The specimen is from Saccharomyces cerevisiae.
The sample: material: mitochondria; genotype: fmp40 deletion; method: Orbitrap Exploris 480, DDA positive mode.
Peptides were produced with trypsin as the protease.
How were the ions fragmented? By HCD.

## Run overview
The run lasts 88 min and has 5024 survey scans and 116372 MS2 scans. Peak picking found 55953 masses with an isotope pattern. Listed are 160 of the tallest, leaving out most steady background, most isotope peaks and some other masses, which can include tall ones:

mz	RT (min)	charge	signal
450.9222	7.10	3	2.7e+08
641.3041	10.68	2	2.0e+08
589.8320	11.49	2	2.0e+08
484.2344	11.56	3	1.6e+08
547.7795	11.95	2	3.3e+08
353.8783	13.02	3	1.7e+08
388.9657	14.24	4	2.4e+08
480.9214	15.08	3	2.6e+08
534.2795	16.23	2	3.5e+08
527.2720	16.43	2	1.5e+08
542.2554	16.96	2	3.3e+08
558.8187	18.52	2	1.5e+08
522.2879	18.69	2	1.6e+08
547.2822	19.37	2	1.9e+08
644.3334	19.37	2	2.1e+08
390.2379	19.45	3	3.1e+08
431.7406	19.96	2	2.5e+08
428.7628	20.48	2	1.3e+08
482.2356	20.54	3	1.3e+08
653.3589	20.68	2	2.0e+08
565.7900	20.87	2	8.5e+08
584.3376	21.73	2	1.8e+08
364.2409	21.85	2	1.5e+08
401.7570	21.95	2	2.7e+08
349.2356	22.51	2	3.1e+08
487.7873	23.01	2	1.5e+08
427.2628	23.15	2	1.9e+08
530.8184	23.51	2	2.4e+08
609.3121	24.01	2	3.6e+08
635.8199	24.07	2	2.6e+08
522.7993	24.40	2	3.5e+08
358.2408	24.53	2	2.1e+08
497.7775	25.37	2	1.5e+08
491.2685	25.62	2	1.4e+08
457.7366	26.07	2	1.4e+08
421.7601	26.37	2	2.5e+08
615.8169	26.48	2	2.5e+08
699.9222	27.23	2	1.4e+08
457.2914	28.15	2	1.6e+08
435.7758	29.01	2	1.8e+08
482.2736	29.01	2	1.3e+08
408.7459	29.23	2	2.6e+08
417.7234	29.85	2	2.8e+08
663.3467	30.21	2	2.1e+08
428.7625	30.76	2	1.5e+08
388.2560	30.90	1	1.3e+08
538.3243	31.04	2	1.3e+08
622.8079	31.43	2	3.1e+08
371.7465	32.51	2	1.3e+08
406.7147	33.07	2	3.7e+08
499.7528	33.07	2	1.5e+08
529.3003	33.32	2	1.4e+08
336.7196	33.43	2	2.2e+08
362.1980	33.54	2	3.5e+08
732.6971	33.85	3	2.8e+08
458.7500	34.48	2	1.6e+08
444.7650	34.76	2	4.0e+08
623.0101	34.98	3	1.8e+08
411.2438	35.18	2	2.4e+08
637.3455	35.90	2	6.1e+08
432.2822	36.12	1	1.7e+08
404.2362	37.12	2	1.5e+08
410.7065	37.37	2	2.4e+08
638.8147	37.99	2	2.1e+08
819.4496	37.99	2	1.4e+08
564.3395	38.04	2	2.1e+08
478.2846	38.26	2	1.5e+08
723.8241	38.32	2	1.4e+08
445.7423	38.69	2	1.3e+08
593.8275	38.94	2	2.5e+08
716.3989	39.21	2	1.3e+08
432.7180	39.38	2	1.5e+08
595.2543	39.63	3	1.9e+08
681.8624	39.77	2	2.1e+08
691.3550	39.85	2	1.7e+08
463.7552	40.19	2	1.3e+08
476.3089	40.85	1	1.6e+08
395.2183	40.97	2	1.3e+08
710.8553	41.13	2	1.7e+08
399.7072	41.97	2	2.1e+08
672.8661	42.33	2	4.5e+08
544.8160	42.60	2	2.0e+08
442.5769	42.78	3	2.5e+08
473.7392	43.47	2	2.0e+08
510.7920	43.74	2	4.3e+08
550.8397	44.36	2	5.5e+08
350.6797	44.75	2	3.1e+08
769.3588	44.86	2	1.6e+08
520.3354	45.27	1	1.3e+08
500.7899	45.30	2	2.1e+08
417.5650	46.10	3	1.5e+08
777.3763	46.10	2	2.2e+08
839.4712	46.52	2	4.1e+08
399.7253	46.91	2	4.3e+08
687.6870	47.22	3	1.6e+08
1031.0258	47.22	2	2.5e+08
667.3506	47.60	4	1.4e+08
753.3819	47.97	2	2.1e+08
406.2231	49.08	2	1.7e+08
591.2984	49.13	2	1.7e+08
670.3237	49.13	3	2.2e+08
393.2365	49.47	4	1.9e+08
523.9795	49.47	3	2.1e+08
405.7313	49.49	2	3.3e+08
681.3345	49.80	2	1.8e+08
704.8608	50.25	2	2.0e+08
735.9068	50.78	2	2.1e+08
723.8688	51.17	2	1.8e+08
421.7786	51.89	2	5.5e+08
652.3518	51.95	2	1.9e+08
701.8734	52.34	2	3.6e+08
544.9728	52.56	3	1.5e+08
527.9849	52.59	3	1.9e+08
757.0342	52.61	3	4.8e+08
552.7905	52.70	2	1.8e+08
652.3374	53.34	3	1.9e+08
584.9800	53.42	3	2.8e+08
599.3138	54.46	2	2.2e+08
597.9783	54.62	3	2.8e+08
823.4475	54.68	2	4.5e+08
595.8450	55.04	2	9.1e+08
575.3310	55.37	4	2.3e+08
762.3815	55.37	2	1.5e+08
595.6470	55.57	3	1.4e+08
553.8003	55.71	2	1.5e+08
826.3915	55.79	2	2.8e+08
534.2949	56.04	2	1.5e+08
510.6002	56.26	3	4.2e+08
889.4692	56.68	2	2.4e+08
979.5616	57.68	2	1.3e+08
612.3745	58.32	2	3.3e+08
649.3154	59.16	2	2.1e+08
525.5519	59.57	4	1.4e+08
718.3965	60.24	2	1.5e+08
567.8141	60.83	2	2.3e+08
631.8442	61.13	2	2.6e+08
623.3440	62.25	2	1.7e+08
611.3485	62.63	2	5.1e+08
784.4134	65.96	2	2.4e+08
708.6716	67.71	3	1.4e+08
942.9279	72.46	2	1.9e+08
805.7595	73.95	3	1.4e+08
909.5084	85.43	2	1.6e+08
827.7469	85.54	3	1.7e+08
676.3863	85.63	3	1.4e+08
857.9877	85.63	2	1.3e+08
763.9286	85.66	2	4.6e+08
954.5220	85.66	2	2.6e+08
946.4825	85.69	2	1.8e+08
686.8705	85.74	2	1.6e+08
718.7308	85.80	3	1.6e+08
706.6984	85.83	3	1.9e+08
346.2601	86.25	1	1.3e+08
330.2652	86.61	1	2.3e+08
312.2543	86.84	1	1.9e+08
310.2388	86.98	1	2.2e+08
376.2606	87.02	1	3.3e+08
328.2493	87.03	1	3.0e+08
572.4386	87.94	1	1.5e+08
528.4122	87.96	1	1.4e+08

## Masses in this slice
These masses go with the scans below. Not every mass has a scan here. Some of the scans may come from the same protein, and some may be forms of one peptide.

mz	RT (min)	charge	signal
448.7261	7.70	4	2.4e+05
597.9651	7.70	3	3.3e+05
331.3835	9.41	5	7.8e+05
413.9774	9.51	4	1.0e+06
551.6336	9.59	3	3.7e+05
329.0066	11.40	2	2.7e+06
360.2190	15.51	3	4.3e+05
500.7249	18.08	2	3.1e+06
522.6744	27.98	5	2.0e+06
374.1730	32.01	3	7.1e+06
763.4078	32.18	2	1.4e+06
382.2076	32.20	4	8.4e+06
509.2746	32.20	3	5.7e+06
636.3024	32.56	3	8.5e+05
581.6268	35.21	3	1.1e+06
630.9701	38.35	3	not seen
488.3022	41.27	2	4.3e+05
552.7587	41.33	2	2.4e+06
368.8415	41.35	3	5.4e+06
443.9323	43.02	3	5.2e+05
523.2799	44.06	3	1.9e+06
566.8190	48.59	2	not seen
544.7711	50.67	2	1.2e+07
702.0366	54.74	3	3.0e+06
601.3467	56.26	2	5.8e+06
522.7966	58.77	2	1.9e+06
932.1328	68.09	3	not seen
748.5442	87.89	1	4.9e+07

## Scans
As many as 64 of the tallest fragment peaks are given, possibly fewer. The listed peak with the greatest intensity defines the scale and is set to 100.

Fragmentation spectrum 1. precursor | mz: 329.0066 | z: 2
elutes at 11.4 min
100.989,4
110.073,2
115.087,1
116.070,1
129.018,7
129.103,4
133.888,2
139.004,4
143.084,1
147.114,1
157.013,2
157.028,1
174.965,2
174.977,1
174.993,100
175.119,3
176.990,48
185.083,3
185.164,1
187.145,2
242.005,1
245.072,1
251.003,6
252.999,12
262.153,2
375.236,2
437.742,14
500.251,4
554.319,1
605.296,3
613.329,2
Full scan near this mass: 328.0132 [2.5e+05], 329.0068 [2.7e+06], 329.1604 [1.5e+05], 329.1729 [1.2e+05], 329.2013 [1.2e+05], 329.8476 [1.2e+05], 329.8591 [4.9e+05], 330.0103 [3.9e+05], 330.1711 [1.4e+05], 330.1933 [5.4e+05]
Peak labels: none
Candidate: no reliable match

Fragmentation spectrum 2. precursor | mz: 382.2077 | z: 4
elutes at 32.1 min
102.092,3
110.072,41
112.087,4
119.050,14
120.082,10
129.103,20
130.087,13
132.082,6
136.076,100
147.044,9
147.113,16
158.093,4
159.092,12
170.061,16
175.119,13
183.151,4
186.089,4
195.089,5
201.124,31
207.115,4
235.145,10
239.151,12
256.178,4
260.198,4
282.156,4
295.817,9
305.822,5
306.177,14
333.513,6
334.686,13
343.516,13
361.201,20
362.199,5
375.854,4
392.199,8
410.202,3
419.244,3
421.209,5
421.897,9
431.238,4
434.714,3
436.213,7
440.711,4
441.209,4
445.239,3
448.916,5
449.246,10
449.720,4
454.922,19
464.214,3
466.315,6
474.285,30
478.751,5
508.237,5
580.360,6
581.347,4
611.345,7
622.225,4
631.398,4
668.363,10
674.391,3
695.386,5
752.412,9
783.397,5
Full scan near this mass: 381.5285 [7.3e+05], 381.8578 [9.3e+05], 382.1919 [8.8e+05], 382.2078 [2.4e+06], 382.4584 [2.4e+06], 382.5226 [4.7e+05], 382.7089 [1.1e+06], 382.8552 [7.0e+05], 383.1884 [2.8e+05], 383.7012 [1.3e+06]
Peak labels: 110.072 [Imm-H], 112.087 [Imm-R-NH3], 136.076 [Imm-Y], 158.093 [y(1)-NH3], 159.092 [Imm-W], 175.119 [y(1)], 195.089 [int(GH)], 235.145 [a(2)], 256.178 [int(VR)], 306.177 [y(4)(2+)], 334.686 [y(5)(2+)], 361.201 [y(2)], 392.199 [y(6)(2+)], 419.244 [b(3)], 421.209 [b(7)-NH3(2+)], 421.897 [y(10)(3+)], 440.711 [y(7)-NH3(2+)], 441.209 [y(7)-NH3(2+) M+1], 449.720 [b(8)-NH3(2+)], 454.922 [y(11)(3+)], 466.315 [int(VRPL)], 474.285 [y(3)], 611.345 [y(4)], 668.363 [y(5)], 783.397 [y(6)]
Candidate: YVRPLNN[+0.9840]GHLWR - confident

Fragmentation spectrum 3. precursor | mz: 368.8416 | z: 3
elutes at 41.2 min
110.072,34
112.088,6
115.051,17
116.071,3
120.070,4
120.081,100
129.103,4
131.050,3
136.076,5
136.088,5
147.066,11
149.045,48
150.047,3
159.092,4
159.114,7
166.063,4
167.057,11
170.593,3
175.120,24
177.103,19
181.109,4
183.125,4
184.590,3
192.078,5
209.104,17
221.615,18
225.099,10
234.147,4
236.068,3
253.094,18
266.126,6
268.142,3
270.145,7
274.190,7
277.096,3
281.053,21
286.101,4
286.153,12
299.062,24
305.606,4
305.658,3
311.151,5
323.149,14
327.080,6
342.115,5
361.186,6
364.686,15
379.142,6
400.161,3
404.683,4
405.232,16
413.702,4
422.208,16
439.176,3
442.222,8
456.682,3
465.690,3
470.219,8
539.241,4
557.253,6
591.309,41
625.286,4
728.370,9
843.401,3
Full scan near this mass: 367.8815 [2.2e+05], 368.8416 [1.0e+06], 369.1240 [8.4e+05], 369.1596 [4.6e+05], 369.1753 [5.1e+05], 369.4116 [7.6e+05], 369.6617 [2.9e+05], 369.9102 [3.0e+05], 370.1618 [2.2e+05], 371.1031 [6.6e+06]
Peak labels: 110.072 [Imm-H], 112.088 [Imm-R-NH3], 115.051 [b(2)], 120.081 [Imm-F], 159.092 [Imm-W], 175.120 [y(1)], 225.099 [int(DH-CO)], 253.094 [int(DH)], 274.190 [y(2)], 364.686 [y(5)(2+)], 400.161 [int(FDH)], 405.232 [y(3)], 422.208 [y(6)(2+)], 439.176 [int(DHW)], 591.309 [y(4)], 728.370 [y(5)], 843.401 [y(6)]
Candidate: GGFDHWMVR - confident

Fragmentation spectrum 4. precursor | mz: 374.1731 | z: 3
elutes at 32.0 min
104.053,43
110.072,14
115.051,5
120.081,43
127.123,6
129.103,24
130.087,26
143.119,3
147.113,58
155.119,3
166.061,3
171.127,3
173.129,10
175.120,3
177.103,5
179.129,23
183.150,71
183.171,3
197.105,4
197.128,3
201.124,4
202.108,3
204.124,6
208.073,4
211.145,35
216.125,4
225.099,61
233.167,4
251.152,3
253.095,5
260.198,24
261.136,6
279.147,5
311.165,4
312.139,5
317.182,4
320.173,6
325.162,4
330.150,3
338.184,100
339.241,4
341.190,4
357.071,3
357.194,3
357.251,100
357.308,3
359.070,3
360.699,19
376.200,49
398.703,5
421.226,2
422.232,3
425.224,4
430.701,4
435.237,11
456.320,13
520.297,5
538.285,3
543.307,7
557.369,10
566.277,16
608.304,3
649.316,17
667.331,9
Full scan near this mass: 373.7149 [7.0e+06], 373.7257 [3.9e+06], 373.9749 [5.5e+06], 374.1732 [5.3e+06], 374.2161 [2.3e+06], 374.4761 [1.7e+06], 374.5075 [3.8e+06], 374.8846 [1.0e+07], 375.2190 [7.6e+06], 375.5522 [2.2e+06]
Relative to scan 3, this peptide measures about 15.99 Da heavier. Shared peaks include scan 3's b(2) and y(1). Moved by the same mass: that scan's y(3) to 421.226.
Peak labels: 104.053 [Imm-M], 110.072 [Imm-H], 115.051 [b(2)], 120.081 [Imm-F], 175.120 [y(1)], 421.226 [y(3)], 543.307 [y(4)-CH4SO]
Candidate: GGFDHWM[+15.9949]VR - leaning

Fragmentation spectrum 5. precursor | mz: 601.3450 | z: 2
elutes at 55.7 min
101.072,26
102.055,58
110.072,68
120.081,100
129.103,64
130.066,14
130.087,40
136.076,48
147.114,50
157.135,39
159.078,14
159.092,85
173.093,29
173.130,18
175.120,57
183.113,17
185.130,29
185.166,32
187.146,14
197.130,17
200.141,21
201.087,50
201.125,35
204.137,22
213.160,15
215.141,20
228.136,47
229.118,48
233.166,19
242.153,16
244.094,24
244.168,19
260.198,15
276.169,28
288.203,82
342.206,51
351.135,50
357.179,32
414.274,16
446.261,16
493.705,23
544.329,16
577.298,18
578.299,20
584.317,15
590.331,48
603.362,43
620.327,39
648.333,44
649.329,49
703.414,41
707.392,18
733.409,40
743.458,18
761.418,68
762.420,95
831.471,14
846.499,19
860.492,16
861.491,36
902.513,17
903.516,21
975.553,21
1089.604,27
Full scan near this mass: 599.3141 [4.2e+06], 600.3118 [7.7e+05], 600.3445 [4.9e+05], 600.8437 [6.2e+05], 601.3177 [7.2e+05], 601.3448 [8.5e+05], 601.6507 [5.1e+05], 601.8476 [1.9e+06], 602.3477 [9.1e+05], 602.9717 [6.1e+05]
Peak labels: 175.120 [y(1)], 201.125 [a(2)], 229.118 [b(2)], 288.203 [y(2)], 342.206 [b(3)], 577.298 [y(5)], 648.333 [y(6)], 761.418 [y(7)], 860.492 [y(8)]
Candidate: LDLVLASSDIR - confident

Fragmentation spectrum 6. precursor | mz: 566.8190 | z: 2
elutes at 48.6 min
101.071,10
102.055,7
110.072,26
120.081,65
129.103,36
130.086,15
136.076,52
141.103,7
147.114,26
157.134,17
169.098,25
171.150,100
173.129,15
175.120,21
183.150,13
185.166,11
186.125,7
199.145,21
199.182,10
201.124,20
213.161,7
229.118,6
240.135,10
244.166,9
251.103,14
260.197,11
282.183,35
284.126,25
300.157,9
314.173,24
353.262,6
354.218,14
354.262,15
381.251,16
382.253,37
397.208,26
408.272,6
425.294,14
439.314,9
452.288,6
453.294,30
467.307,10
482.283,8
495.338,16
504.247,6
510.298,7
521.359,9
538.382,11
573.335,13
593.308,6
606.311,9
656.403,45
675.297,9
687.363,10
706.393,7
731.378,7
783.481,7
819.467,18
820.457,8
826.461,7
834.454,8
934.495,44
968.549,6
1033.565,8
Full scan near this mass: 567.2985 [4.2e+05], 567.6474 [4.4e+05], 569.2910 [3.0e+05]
Peak labels: 129.103 [y(1)-H2O], 130.086 [y(1)-NH3], 136.076 [Imm-Y], 147.114 [y(1)], 171.150 [a(2)], 199.145 [b(2)], 260.197 [y(2)], 284.126 [int(PAD)], 300.157 [int(ADL)], 314.173 [b(3)], 397.208 [int(PADL)], 510.298 [int(PADLI)], 656.403 [y(6)], 819.467 [y(7)], 934.495 [y(8)], 1033.565 [y(9)]
Candidate: VVDYPADLIK - confident

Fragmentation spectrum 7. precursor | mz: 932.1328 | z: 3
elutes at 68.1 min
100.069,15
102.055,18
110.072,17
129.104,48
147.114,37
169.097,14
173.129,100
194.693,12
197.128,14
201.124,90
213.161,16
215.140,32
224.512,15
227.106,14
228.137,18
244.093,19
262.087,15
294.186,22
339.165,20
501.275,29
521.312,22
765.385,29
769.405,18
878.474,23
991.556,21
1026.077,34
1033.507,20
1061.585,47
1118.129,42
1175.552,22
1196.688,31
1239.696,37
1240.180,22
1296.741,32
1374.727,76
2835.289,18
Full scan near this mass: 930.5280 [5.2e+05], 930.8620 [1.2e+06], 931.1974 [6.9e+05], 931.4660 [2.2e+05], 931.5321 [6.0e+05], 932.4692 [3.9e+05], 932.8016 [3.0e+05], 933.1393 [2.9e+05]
Peak labels: 102.055 [a(1)], 129.104 [y(1)-H2O], 147.114 [y(1)], 215.140 [a(2)], 228.137 [int(VGA)], 294.186 [y(2)], 339.165 [b(3)-H2O], 521.312 [y(5)], 765.385 [y(7)], 769.405 [y(14)(2+)], 878.474 [y(8)], 991.556 [y(9)], 1374.727 [y(13)]
Candidate: ELNENELDTAKYPTGQLIEDVGAFK - fairly confident

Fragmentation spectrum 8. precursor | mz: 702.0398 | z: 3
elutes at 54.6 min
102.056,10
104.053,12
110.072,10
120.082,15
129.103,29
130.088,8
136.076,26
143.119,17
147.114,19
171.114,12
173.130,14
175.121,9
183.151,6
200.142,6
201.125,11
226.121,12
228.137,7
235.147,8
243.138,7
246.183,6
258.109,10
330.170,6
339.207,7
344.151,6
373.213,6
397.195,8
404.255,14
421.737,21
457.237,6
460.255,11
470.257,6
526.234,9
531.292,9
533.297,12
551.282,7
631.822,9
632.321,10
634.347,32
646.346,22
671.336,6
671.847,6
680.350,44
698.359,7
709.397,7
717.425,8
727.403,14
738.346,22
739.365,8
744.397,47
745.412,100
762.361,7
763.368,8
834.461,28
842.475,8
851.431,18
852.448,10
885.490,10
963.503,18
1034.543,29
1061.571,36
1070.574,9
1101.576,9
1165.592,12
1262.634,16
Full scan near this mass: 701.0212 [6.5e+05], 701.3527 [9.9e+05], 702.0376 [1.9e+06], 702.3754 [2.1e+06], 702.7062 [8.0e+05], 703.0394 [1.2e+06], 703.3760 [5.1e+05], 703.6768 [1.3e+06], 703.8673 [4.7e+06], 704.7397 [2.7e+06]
Peak labels: none
Candidate: unidentified

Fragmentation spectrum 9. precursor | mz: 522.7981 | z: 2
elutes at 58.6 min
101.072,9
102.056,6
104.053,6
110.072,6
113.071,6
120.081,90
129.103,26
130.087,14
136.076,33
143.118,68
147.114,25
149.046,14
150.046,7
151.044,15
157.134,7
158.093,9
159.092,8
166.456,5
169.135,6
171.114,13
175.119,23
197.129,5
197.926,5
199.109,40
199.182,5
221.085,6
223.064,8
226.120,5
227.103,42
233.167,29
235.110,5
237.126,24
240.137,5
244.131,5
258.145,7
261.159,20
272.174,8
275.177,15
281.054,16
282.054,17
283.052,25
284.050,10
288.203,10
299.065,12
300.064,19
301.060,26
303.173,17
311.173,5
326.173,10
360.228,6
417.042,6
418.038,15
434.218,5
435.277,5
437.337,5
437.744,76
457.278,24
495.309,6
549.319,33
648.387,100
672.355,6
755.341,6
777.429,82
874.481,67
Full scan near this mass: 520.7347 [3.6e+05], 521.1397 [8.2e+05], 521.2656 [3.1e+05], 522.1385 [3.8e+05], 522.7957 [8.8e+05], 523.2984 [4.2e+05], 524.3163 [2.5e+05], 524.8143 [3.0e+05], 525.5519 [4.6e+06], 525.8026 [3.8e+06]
Peak labels: 102.056 [Imm-E], 120.081 [Imm-F], 143.118 [a(2)], 158.093 [y(1)-NH3], 171.114 [b(2)], 175.119 [y(1)], 199.109 [int(PE-CO)], 227.103 [int(PE)], 233.167 [int(FL-CO)], 261.159 [int(FL)], 288.203 [y(2)], 326.173 [int(PEV)], 435.277 [y(3)], 437.744 [y(7)(2+)], 549.319 [y(4)], 648.387 [y(5)], 777.429 [y(6)], 874.481 [y(7)]
Candidate: GLPEVNFLR - confident

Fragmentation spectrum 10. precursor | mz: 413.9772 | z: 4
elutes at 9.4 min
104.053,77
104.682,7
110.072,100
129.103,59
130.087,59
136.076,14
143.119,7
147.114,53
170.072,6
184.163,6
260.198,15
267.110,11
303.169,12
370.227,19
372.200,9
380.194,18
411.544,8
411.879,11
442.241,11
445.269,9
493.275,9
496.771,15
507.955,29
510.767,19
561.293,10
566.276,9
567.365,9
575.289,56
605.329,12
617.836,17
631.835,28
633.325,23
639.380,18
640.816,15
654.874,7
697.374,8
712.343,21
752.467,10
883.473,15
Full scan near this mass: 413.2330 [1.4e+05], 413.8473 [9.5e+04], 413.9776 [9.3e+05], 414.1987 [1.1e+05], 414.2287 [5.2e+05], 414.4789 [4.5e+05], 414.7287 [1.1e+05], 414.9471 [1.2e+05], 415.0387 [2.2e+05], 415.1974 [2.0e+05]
Peak labels: 104.053 [Imm-M], 110.072 [Imm-H], 129.103 [y(1)-H2O], 130.087 [y(1)-NH3], 147.114 [y(1)], 260.198 [y(2)], 267.110 [int(HE)], 380.194 [int(LHE)], 445.269 [y(7)(2+)], 507.955 [y(13)(3+)], 639.380 [y(5)], 640.816 [b(11)(2+)], 654.874 [y(11)(2+)], 752.467 [y(6)]
Candidate: MGRPQGHHLHELIK - confident

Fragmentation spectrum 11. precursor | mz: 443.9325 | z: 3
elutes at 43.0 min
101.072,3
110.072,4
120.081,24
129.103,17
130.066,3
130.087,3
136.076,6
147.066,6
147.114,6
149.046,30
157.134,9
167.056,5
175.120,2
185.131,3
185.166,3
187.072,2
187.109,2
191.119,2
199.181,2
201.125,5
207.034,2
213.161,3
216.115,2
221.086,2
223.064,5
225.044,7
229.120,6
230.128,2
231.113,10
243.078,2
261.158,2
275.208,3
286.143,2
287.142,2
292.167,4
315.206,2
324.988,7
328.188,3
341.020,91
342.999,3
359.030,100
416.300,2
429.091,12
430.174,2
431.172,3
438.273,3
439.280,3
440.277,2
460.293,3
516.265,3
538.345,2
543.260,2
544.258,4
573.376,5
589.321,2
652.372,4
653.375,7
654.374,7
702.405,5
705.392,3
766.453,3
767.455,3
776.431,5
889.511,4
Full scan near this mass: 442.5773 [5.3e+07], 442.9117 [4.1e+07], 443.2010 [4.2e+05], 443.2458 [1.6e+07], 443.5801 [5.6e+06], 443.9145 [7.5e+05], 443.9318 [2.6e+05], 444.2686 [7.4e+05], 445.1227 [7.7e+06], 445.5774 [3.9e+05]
Against scan 5, this peptide measures about 128.10 Da heavier. The peaks in common include that scan's b(2). Moved by the same mass: that scan's y(2) to 416.300 (y(3) here), y(5) to 705.392 (y(6) here), y(6) to 776.431 (y(7) here), y(7) to 889.511 (y(8) here).
Peak labels: 129.103 [y(1)-H2O], 130.087 [y(1)-NH3], 147.114 [y(1)], 201.125 [a(2)], 229.120 [b(2)], 416.300 [y(3)], 705.392 [y(6)], 776.431 [y(7)], 889.511 [y(8)]
Candidate: LDLVLASSDIRK - fairly confident

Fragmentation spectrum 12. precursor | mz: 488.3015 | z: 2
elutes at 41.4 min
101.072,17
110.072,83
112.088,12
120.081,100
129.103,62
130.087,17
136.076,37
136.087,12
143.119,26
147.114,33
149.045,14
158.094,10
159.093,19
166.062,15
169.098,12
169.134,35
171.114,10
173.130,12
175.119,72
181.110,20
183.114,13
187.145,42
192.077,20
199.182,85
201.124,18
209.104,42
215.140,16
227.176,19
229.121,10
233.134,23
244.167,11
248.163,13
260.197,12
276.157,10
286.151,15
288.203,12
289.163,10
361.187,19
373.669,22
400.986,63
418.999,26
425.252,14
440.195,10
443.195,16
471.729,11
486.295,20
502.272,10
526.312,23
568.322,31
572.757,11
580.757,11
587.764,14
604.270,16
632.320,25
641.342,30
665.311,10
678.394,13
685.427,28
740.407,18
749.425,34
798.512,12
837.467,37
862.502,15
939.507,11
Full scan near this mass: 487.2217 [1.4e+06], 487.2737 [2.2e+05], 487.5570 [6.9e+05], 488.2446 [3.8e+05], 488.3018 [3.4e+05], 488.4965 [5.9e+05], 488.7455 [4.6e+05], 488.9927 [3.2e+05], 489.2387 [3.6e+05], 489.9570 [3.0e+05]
Peak labels: 129.103 [y(1)-H2O], 130.087 [y(1)-NH3], 147.114 [y(1)], 199.182 [a(2)], 227.176 [b(2)], 248.163 [y(2)], 502.272 [b(5)], 678.394 [y(6)], 685.427 [y(7)-CH4SO], 749.425 [y(7)], 798.512 [y(8)-CH4SO], 862.502 [y(8)]
Candidate: ILAM[+15.9949]GLLTK - confident

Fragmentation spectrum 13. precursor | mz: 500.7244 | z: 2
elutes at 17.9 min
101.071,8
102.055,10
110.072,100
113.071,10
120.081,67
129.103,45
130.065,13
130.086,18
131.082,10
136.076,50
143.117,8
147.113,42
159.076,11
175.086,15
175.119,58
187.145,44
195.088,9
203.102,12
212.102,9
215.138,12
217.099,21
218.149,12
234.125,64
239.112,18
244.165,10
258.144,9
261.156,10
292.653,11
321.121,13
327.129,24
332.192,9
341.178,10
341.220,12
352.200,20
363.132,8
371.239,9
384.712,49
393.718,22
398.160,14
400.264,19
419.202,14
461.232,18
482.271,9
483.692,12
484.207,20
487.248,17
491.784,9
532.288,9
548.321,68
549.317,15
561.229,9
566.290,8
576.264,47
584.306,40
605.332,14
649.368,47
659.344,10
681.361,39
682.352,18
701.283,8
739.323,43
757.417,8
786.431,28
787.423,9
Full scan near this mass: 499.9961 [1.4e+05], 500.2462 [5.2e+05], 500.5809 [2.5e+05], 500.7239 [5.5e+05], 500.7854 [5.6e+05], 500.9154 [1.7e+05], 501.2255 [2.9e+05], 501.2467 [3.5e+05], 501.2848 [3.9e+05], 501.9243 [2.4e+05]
Peak labels: 102.055 [Imm-E], 120.081 [Imm-F], 129.103 [y(1)-H2O], 130.086 [y(1)-NH3], 136.076 [Imm-Y], 147.113 [y(1)], 218.149 [y(2)], 234.125 [a(2)], 332.192 [y(3)], 461.232 [y(4)], 576.264 [y(5)], 739.323 [y(6)]
Candidate: NFYDENAK - confident

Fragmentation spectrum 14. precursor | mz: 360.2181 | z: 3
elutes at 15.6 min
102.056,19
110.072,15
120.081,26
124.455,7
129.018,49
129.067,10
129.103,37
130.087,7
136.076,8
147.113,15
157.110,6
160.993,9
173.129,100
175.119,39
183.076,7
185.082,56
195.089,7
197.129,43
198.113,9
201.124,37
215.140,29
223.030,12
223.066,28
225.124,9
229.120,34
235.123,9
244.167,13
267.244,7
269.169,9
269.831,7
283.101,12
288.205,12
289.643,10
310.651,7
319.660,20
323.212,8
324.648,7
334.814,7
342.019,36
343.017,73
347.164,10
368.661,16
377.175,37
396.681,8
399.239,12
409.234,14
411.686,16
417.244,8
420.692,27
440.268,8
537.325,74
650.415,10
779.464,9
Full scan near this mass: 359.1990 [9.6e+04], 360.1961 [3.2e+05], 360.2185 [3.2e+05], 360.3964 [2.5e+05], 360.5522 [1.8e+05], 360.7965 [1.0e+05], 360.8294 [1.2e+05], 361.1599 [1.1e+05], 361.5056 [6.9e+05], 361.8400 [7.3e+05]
Peak labels: 102.056 [Imm-E], 110.072 [Imm-H], 129.103 [y(1)-H2O], 130.087 [y(1)-NH3], 147.113 [y(1)], 173.129 [a(2)], 201.124 [b(2)], 269.169 [y(4)(2+)], 440.268 [y(3)], 537.325 [y(4)], 650.415 [y(5)], 779.464 [y(6)]
Candidate: SLVEIPHRK - confident

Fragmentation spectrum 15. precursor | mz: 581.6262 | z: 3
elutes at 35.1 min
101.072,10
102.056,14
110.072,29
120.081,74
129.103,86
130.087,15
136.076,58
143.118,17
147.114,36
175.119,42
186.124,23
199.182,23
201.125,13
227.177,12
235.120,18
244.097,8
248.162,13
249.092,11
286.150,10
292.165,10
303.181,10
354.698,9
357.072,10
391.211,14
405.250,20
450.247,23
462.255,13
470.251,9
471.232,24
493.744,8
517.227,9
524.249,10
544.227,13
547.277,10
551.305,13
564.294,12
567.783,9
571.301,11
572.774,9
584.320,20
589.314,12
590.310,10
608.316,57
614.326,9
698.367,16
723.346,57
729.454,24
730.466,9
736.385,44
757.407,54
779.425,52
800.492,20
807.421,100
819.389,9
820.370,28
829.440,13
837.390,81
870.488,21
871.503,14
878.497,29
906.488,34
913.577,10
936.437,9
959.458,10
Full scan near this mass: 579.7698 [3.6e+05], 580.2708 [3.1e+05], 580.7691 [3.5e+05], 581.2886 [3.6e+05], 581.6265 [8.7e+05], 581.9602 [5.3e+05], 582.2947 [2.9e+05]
Peak labels: 101.072 [Imm-Q], 120.081 [Imm-F], 136.076 [Imm-Y], 175.119 [y(1)], 286.150 [y(2)-NH3], 303.181 [y(2)], 391.211 [b(3)], 450.247 [y(3)], 470.251 [b(4)-H2O], 471.232 [b(4)-NH3], 551.305 [y(4)], 571.301 [b(5)-H2O], 589.314 [b(5)], 590.310 [y(5)-H2O], 608.316 [y(5)], 723.346 [y(6)], 736.385 [b(6)], 779.425 [a(7)], 807.421 [b(7)], 819.389 [y(7)-H2O], 820.370 [y(7)-NH3], 837.390 [y(7)], 878.497 [a(8)], 906.488 [b(8)]
Candidate: YARPTFAVNN[+0.9840]GTFQR - confident

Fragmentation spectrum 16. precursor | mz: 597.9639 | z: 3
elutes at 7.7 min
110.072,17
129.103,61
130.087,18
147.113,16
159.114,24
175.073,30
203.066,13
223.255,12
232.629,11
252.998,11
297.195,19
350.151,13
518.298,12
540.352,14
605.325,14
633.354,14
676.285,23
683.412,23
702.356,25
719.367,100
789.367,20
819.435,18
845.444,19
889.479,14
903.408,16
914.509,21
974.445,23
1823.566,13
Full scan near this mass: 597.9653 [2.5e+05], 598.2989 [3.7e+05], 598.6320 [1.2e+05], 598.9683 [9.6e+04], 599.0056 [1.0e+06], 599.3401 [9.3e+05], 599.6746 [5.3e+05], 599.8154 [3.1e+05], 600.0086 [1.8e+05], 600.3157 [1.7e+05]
Peak labels: 129.103 [y(1)-H2O], 130.087 [y(1)-NH3], 147.113 [y(1)], 175.073 [a(2)], 203.066 [b(2)], 518.298 [y(4)], 605.325 [y(5)], 676.285 [b(6)], 719.367 [y(6)], 789.367 [b(7)], 889.479 [y(8)], 903.408 [b(8)], 974.445 [b(9)]
Candidate: DSTDKEINAVNSENKK - confident

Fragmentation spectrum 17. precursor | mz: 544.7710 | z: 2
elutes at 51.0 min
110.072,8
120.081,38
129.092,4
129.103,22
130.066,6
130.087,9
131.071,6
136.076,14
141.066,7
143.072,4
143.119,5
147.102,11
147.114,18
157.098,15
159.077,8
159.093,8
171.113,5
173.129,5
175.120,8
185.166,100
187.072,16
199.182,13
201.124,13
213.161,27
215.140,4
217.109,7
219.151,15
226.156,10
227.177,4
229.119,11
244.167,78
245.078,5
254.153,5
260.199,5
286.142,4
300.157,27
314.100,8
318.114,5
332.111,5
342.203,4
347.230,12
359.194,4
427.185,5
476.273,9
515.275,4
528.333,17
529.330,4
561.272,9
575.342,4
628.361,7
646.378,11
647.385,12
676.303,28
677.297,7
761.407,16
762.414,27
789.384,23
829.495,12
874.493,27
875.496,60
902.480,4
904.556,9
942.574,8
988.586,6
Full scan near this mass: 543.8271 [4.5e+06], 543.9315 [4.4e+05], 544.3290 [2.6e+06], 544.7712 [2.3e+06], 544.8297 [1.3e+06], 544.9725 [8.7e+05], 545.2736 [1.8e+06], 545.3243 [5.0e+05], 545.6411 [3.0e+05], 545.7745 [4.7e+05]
Peak labels: 129.103 [y(1)-H2O], 130.087 [y(1)-NH3], 147.114 [y(1)], 159.077 [a(2)], 187.072 [b(2)], 226.156 [y(2)-H2O], 244.167 [y(2)], 300.157 [b(3)], 318.114 [int(DAM)], 342.203 [int(DIL)], 359.194 [y(3)], 561.272 [y(5)], 676.303 [y(6)], 789.384 [y(7)], 902.480 [y(8)]
Candidate: ADILDAMDPK - confident

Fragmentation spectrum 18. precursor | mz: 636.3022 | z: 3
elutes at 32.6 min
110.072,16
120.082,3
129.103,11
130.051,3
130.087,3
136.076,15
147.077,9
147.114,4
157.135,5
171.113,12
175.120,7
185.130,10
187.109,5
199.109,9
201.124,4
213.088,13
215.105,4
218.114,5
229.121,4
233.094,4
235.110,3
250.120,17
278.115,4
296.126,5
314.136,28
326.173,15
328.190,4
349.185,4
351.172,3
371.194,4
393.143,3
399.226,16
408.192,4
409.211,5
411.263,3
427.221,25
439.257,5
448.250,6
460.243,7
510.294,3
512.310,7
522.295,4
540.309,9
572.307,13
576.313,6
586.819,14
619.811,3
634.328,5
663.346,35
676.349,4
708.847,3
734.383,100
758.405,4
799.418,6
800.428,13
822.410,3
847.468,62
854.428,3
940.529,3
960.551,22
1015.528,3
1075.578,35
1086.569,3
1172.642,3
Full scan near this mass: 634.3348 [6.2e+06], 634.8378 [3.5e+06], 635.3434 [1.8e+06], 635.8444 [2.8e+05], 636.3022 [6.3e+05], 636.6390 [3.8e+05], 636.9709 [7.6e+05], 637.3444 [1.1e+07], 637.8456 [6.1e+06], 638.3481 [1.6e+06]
Peak labels: 110.072 [Imm-H], 129.103 [y(1)-H2O], 130.087 [y(1)-NH3], 136.076 [Imm-Y], 147.114 [y(1)], 250.120 [a(2)], 278.115 [b(2)], 351.172 [y(3)], 393.143 [b(3)], 634.328 [y(6)], 758.405 [y(8)-CH4SO], 822.410 [y(8)]
Candidate: NYDVLVDEHSTPSVGM[+15.9949]K - fairly confident

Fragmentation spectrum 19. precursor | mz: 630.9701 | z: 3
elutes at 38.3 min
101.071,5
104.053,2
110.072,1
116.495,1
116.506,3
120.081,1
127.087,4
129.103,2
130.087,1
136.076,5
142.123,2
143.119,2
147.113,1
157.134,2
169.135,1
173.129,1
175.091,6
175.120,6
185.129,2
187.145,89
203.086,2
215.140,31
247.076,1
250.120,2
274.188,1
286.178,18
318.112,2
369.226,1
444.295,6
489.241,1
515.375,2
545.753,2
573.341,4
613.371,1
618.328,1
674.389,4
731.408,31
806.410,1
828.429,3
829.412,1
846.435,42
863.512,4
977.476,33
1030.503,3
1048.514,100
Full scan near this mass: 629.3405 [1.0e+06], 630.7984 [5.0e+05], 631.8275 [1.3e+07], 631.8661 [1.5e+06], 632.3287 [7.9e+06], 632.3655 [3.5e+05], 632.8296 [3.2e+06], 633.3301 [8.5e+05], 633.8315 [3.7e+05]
Against scan 18, this peptide measures about 16.00 Da lighter. Recurring here: that scan's y(1). Moved by the same mass: that scan's y(6) to 618.328, y(8) to 806.410.
Peak labels: 104.053 [Imm-M], 110.072 [Imm-H], 129.103 [y(1)-H2O], 130.087 [y(1)-NH3], 136.076 [Imm-Y], 147.113 [y(1)], 250.120 [a(2)], 618.328 [y(6)], 806.410 [y(8)]
Candidate: NYDVLVDEHSTPSVGMK - tentative

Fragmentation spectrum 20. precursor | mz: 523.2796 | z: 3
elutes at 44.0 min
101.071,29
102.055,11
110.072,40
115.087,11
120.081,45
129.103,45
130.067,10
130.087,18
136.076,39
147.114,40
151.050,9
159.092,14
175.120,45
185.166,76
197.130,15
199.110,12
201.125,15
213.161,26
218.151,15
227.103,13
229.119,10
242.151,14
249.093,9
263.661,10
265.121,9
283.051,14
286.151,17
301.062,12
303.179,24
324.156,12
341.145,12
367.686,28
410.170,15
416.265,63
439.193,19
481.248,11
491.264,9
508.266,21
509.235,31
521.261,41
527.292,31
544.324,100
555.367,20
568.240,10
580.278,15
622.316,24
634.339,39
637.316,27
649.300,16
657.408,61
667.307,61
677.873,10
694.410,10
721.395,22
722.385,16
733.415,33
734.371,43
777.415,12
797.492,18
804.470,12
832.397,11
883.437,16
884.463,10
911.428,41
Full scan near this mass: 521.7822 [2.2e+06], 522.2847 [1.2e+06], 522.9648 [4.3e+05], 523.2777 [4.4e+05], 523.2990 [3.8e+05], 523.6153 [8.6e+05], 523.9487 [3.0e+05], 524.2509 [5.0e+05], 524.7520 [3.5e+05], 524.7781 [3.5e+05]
Peak labels: 101.071 [Imm-Q], 102.055 [Imm-E], 110.072 [Imm-H], 120.081 [Imm-F], 175.120 [y(1)], 201.125 [a(2)], 229.119 [b(2)], 286.151 [y(2)-NH3], 303.179 [y(2)], 416.265 [y(3)], 439.193 [int(VHDS)], 527.292 [y(4)-NH3], 544.324 [y(4)], 580.278 [b(5)], 649.300 [b(6)-H2O], 657.408 [y(5)], 667.307 [b(6)], 804.470 [y(6)], 883.437 [a(8)], 911.428 [b(8)]
Candidate: VEVHDSPFLQLQR - confident

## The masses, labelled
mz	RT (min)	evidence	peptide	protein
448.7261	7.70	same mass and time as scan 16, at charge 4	DSTDKEINAVNSENKK	STE23
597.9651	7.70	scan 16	DSTDKEINAVNSENKK	STE23
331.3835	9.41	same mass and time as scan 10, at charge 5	MGRPQGHHLHELIK	NCE101
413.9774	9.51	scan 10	MGRPQGHHLHELIK	NCE101
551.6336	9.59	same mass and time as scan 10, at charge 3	MGRPQGHHLHELIK	NCE101
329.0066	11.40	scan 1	no label	-
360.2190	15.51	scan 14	SLVEIPHRK	FTR1
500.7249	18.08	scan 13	NFYDENAK	MRPL16
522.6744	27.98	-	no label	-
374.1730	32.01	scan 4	GGFDHWM[+15.9949]VR (uncertain)	MRPL16, if the peptide is right
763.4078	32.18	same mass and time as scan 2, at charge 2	YVRPLNN[+0.9840]GHLWR	MRPL16
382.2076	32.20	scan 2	YVRPLNN[+0.9840]GHLWR	MRPL16
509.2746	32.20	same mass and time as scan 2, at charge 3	YVRPLNN[+0.9840]GHLWR	MRPL16
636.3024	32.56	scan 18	NYDVLVDEHSTPSVGM[+15.9949]K	MSS18
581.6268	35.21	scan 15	YARPTFAVNN[+0.9840]GTFQR	MSS18
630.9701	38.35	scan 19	NYDVLVDEHSTPSVGMK (uncertain)	MSS18, if the peptide is right
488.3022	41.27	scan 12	ILAM[+15.9949]GLLTK	STE23
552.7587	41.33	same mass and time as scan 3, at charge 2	GGFDHWMVR	MRPL16
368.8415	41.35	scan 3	GGFDHWMVR	MRPL16
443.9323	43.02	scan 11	LDLVLASSDIRK	MSS18
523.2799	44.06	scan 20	VEVHDSPFLQLQR	MSS18
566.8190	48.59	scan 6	VVDYPADLIK	STE23
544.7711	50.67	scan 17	ADILDAMDPK	COA6
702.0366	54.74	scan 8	no label	-
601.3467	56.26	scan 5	LDLVLASSDIR	MSS18
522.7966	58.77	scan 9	GLPEVNFLR	MSS18
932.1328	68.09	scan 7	ELNENELDTAKYPTGQLIEDVGAFK	STE23
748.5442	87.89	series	likely a PEG-type polymer or detergent, one of a series with steps of C2H4O	-

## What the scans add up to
- Scans 2, 3 and 13: 3 peptides of Large ribosomal subunit protein uL16m (MRPL16, P38064). These scans cover residues 100-111, 133-141 and 202-209 of its 232 residues. Scan 4 may belong here too.
- Scans 5, 9, 11, 15, 18 and 20: 6 peptides of Protein MSS18 (MSS18, P08593). These scans cover residues 2-10, 49-63, 68-79, 132-144 and 184-200 of its 268 residues. Scan 19 may belong here too.
- Scans 6, 7, 12 and 16: 4 peptides of A-factor-processing enzyme (STE23, Q06010). These scans cover residues 187-202, 461-469, 511-520 and 973-997 of its 1027 residues.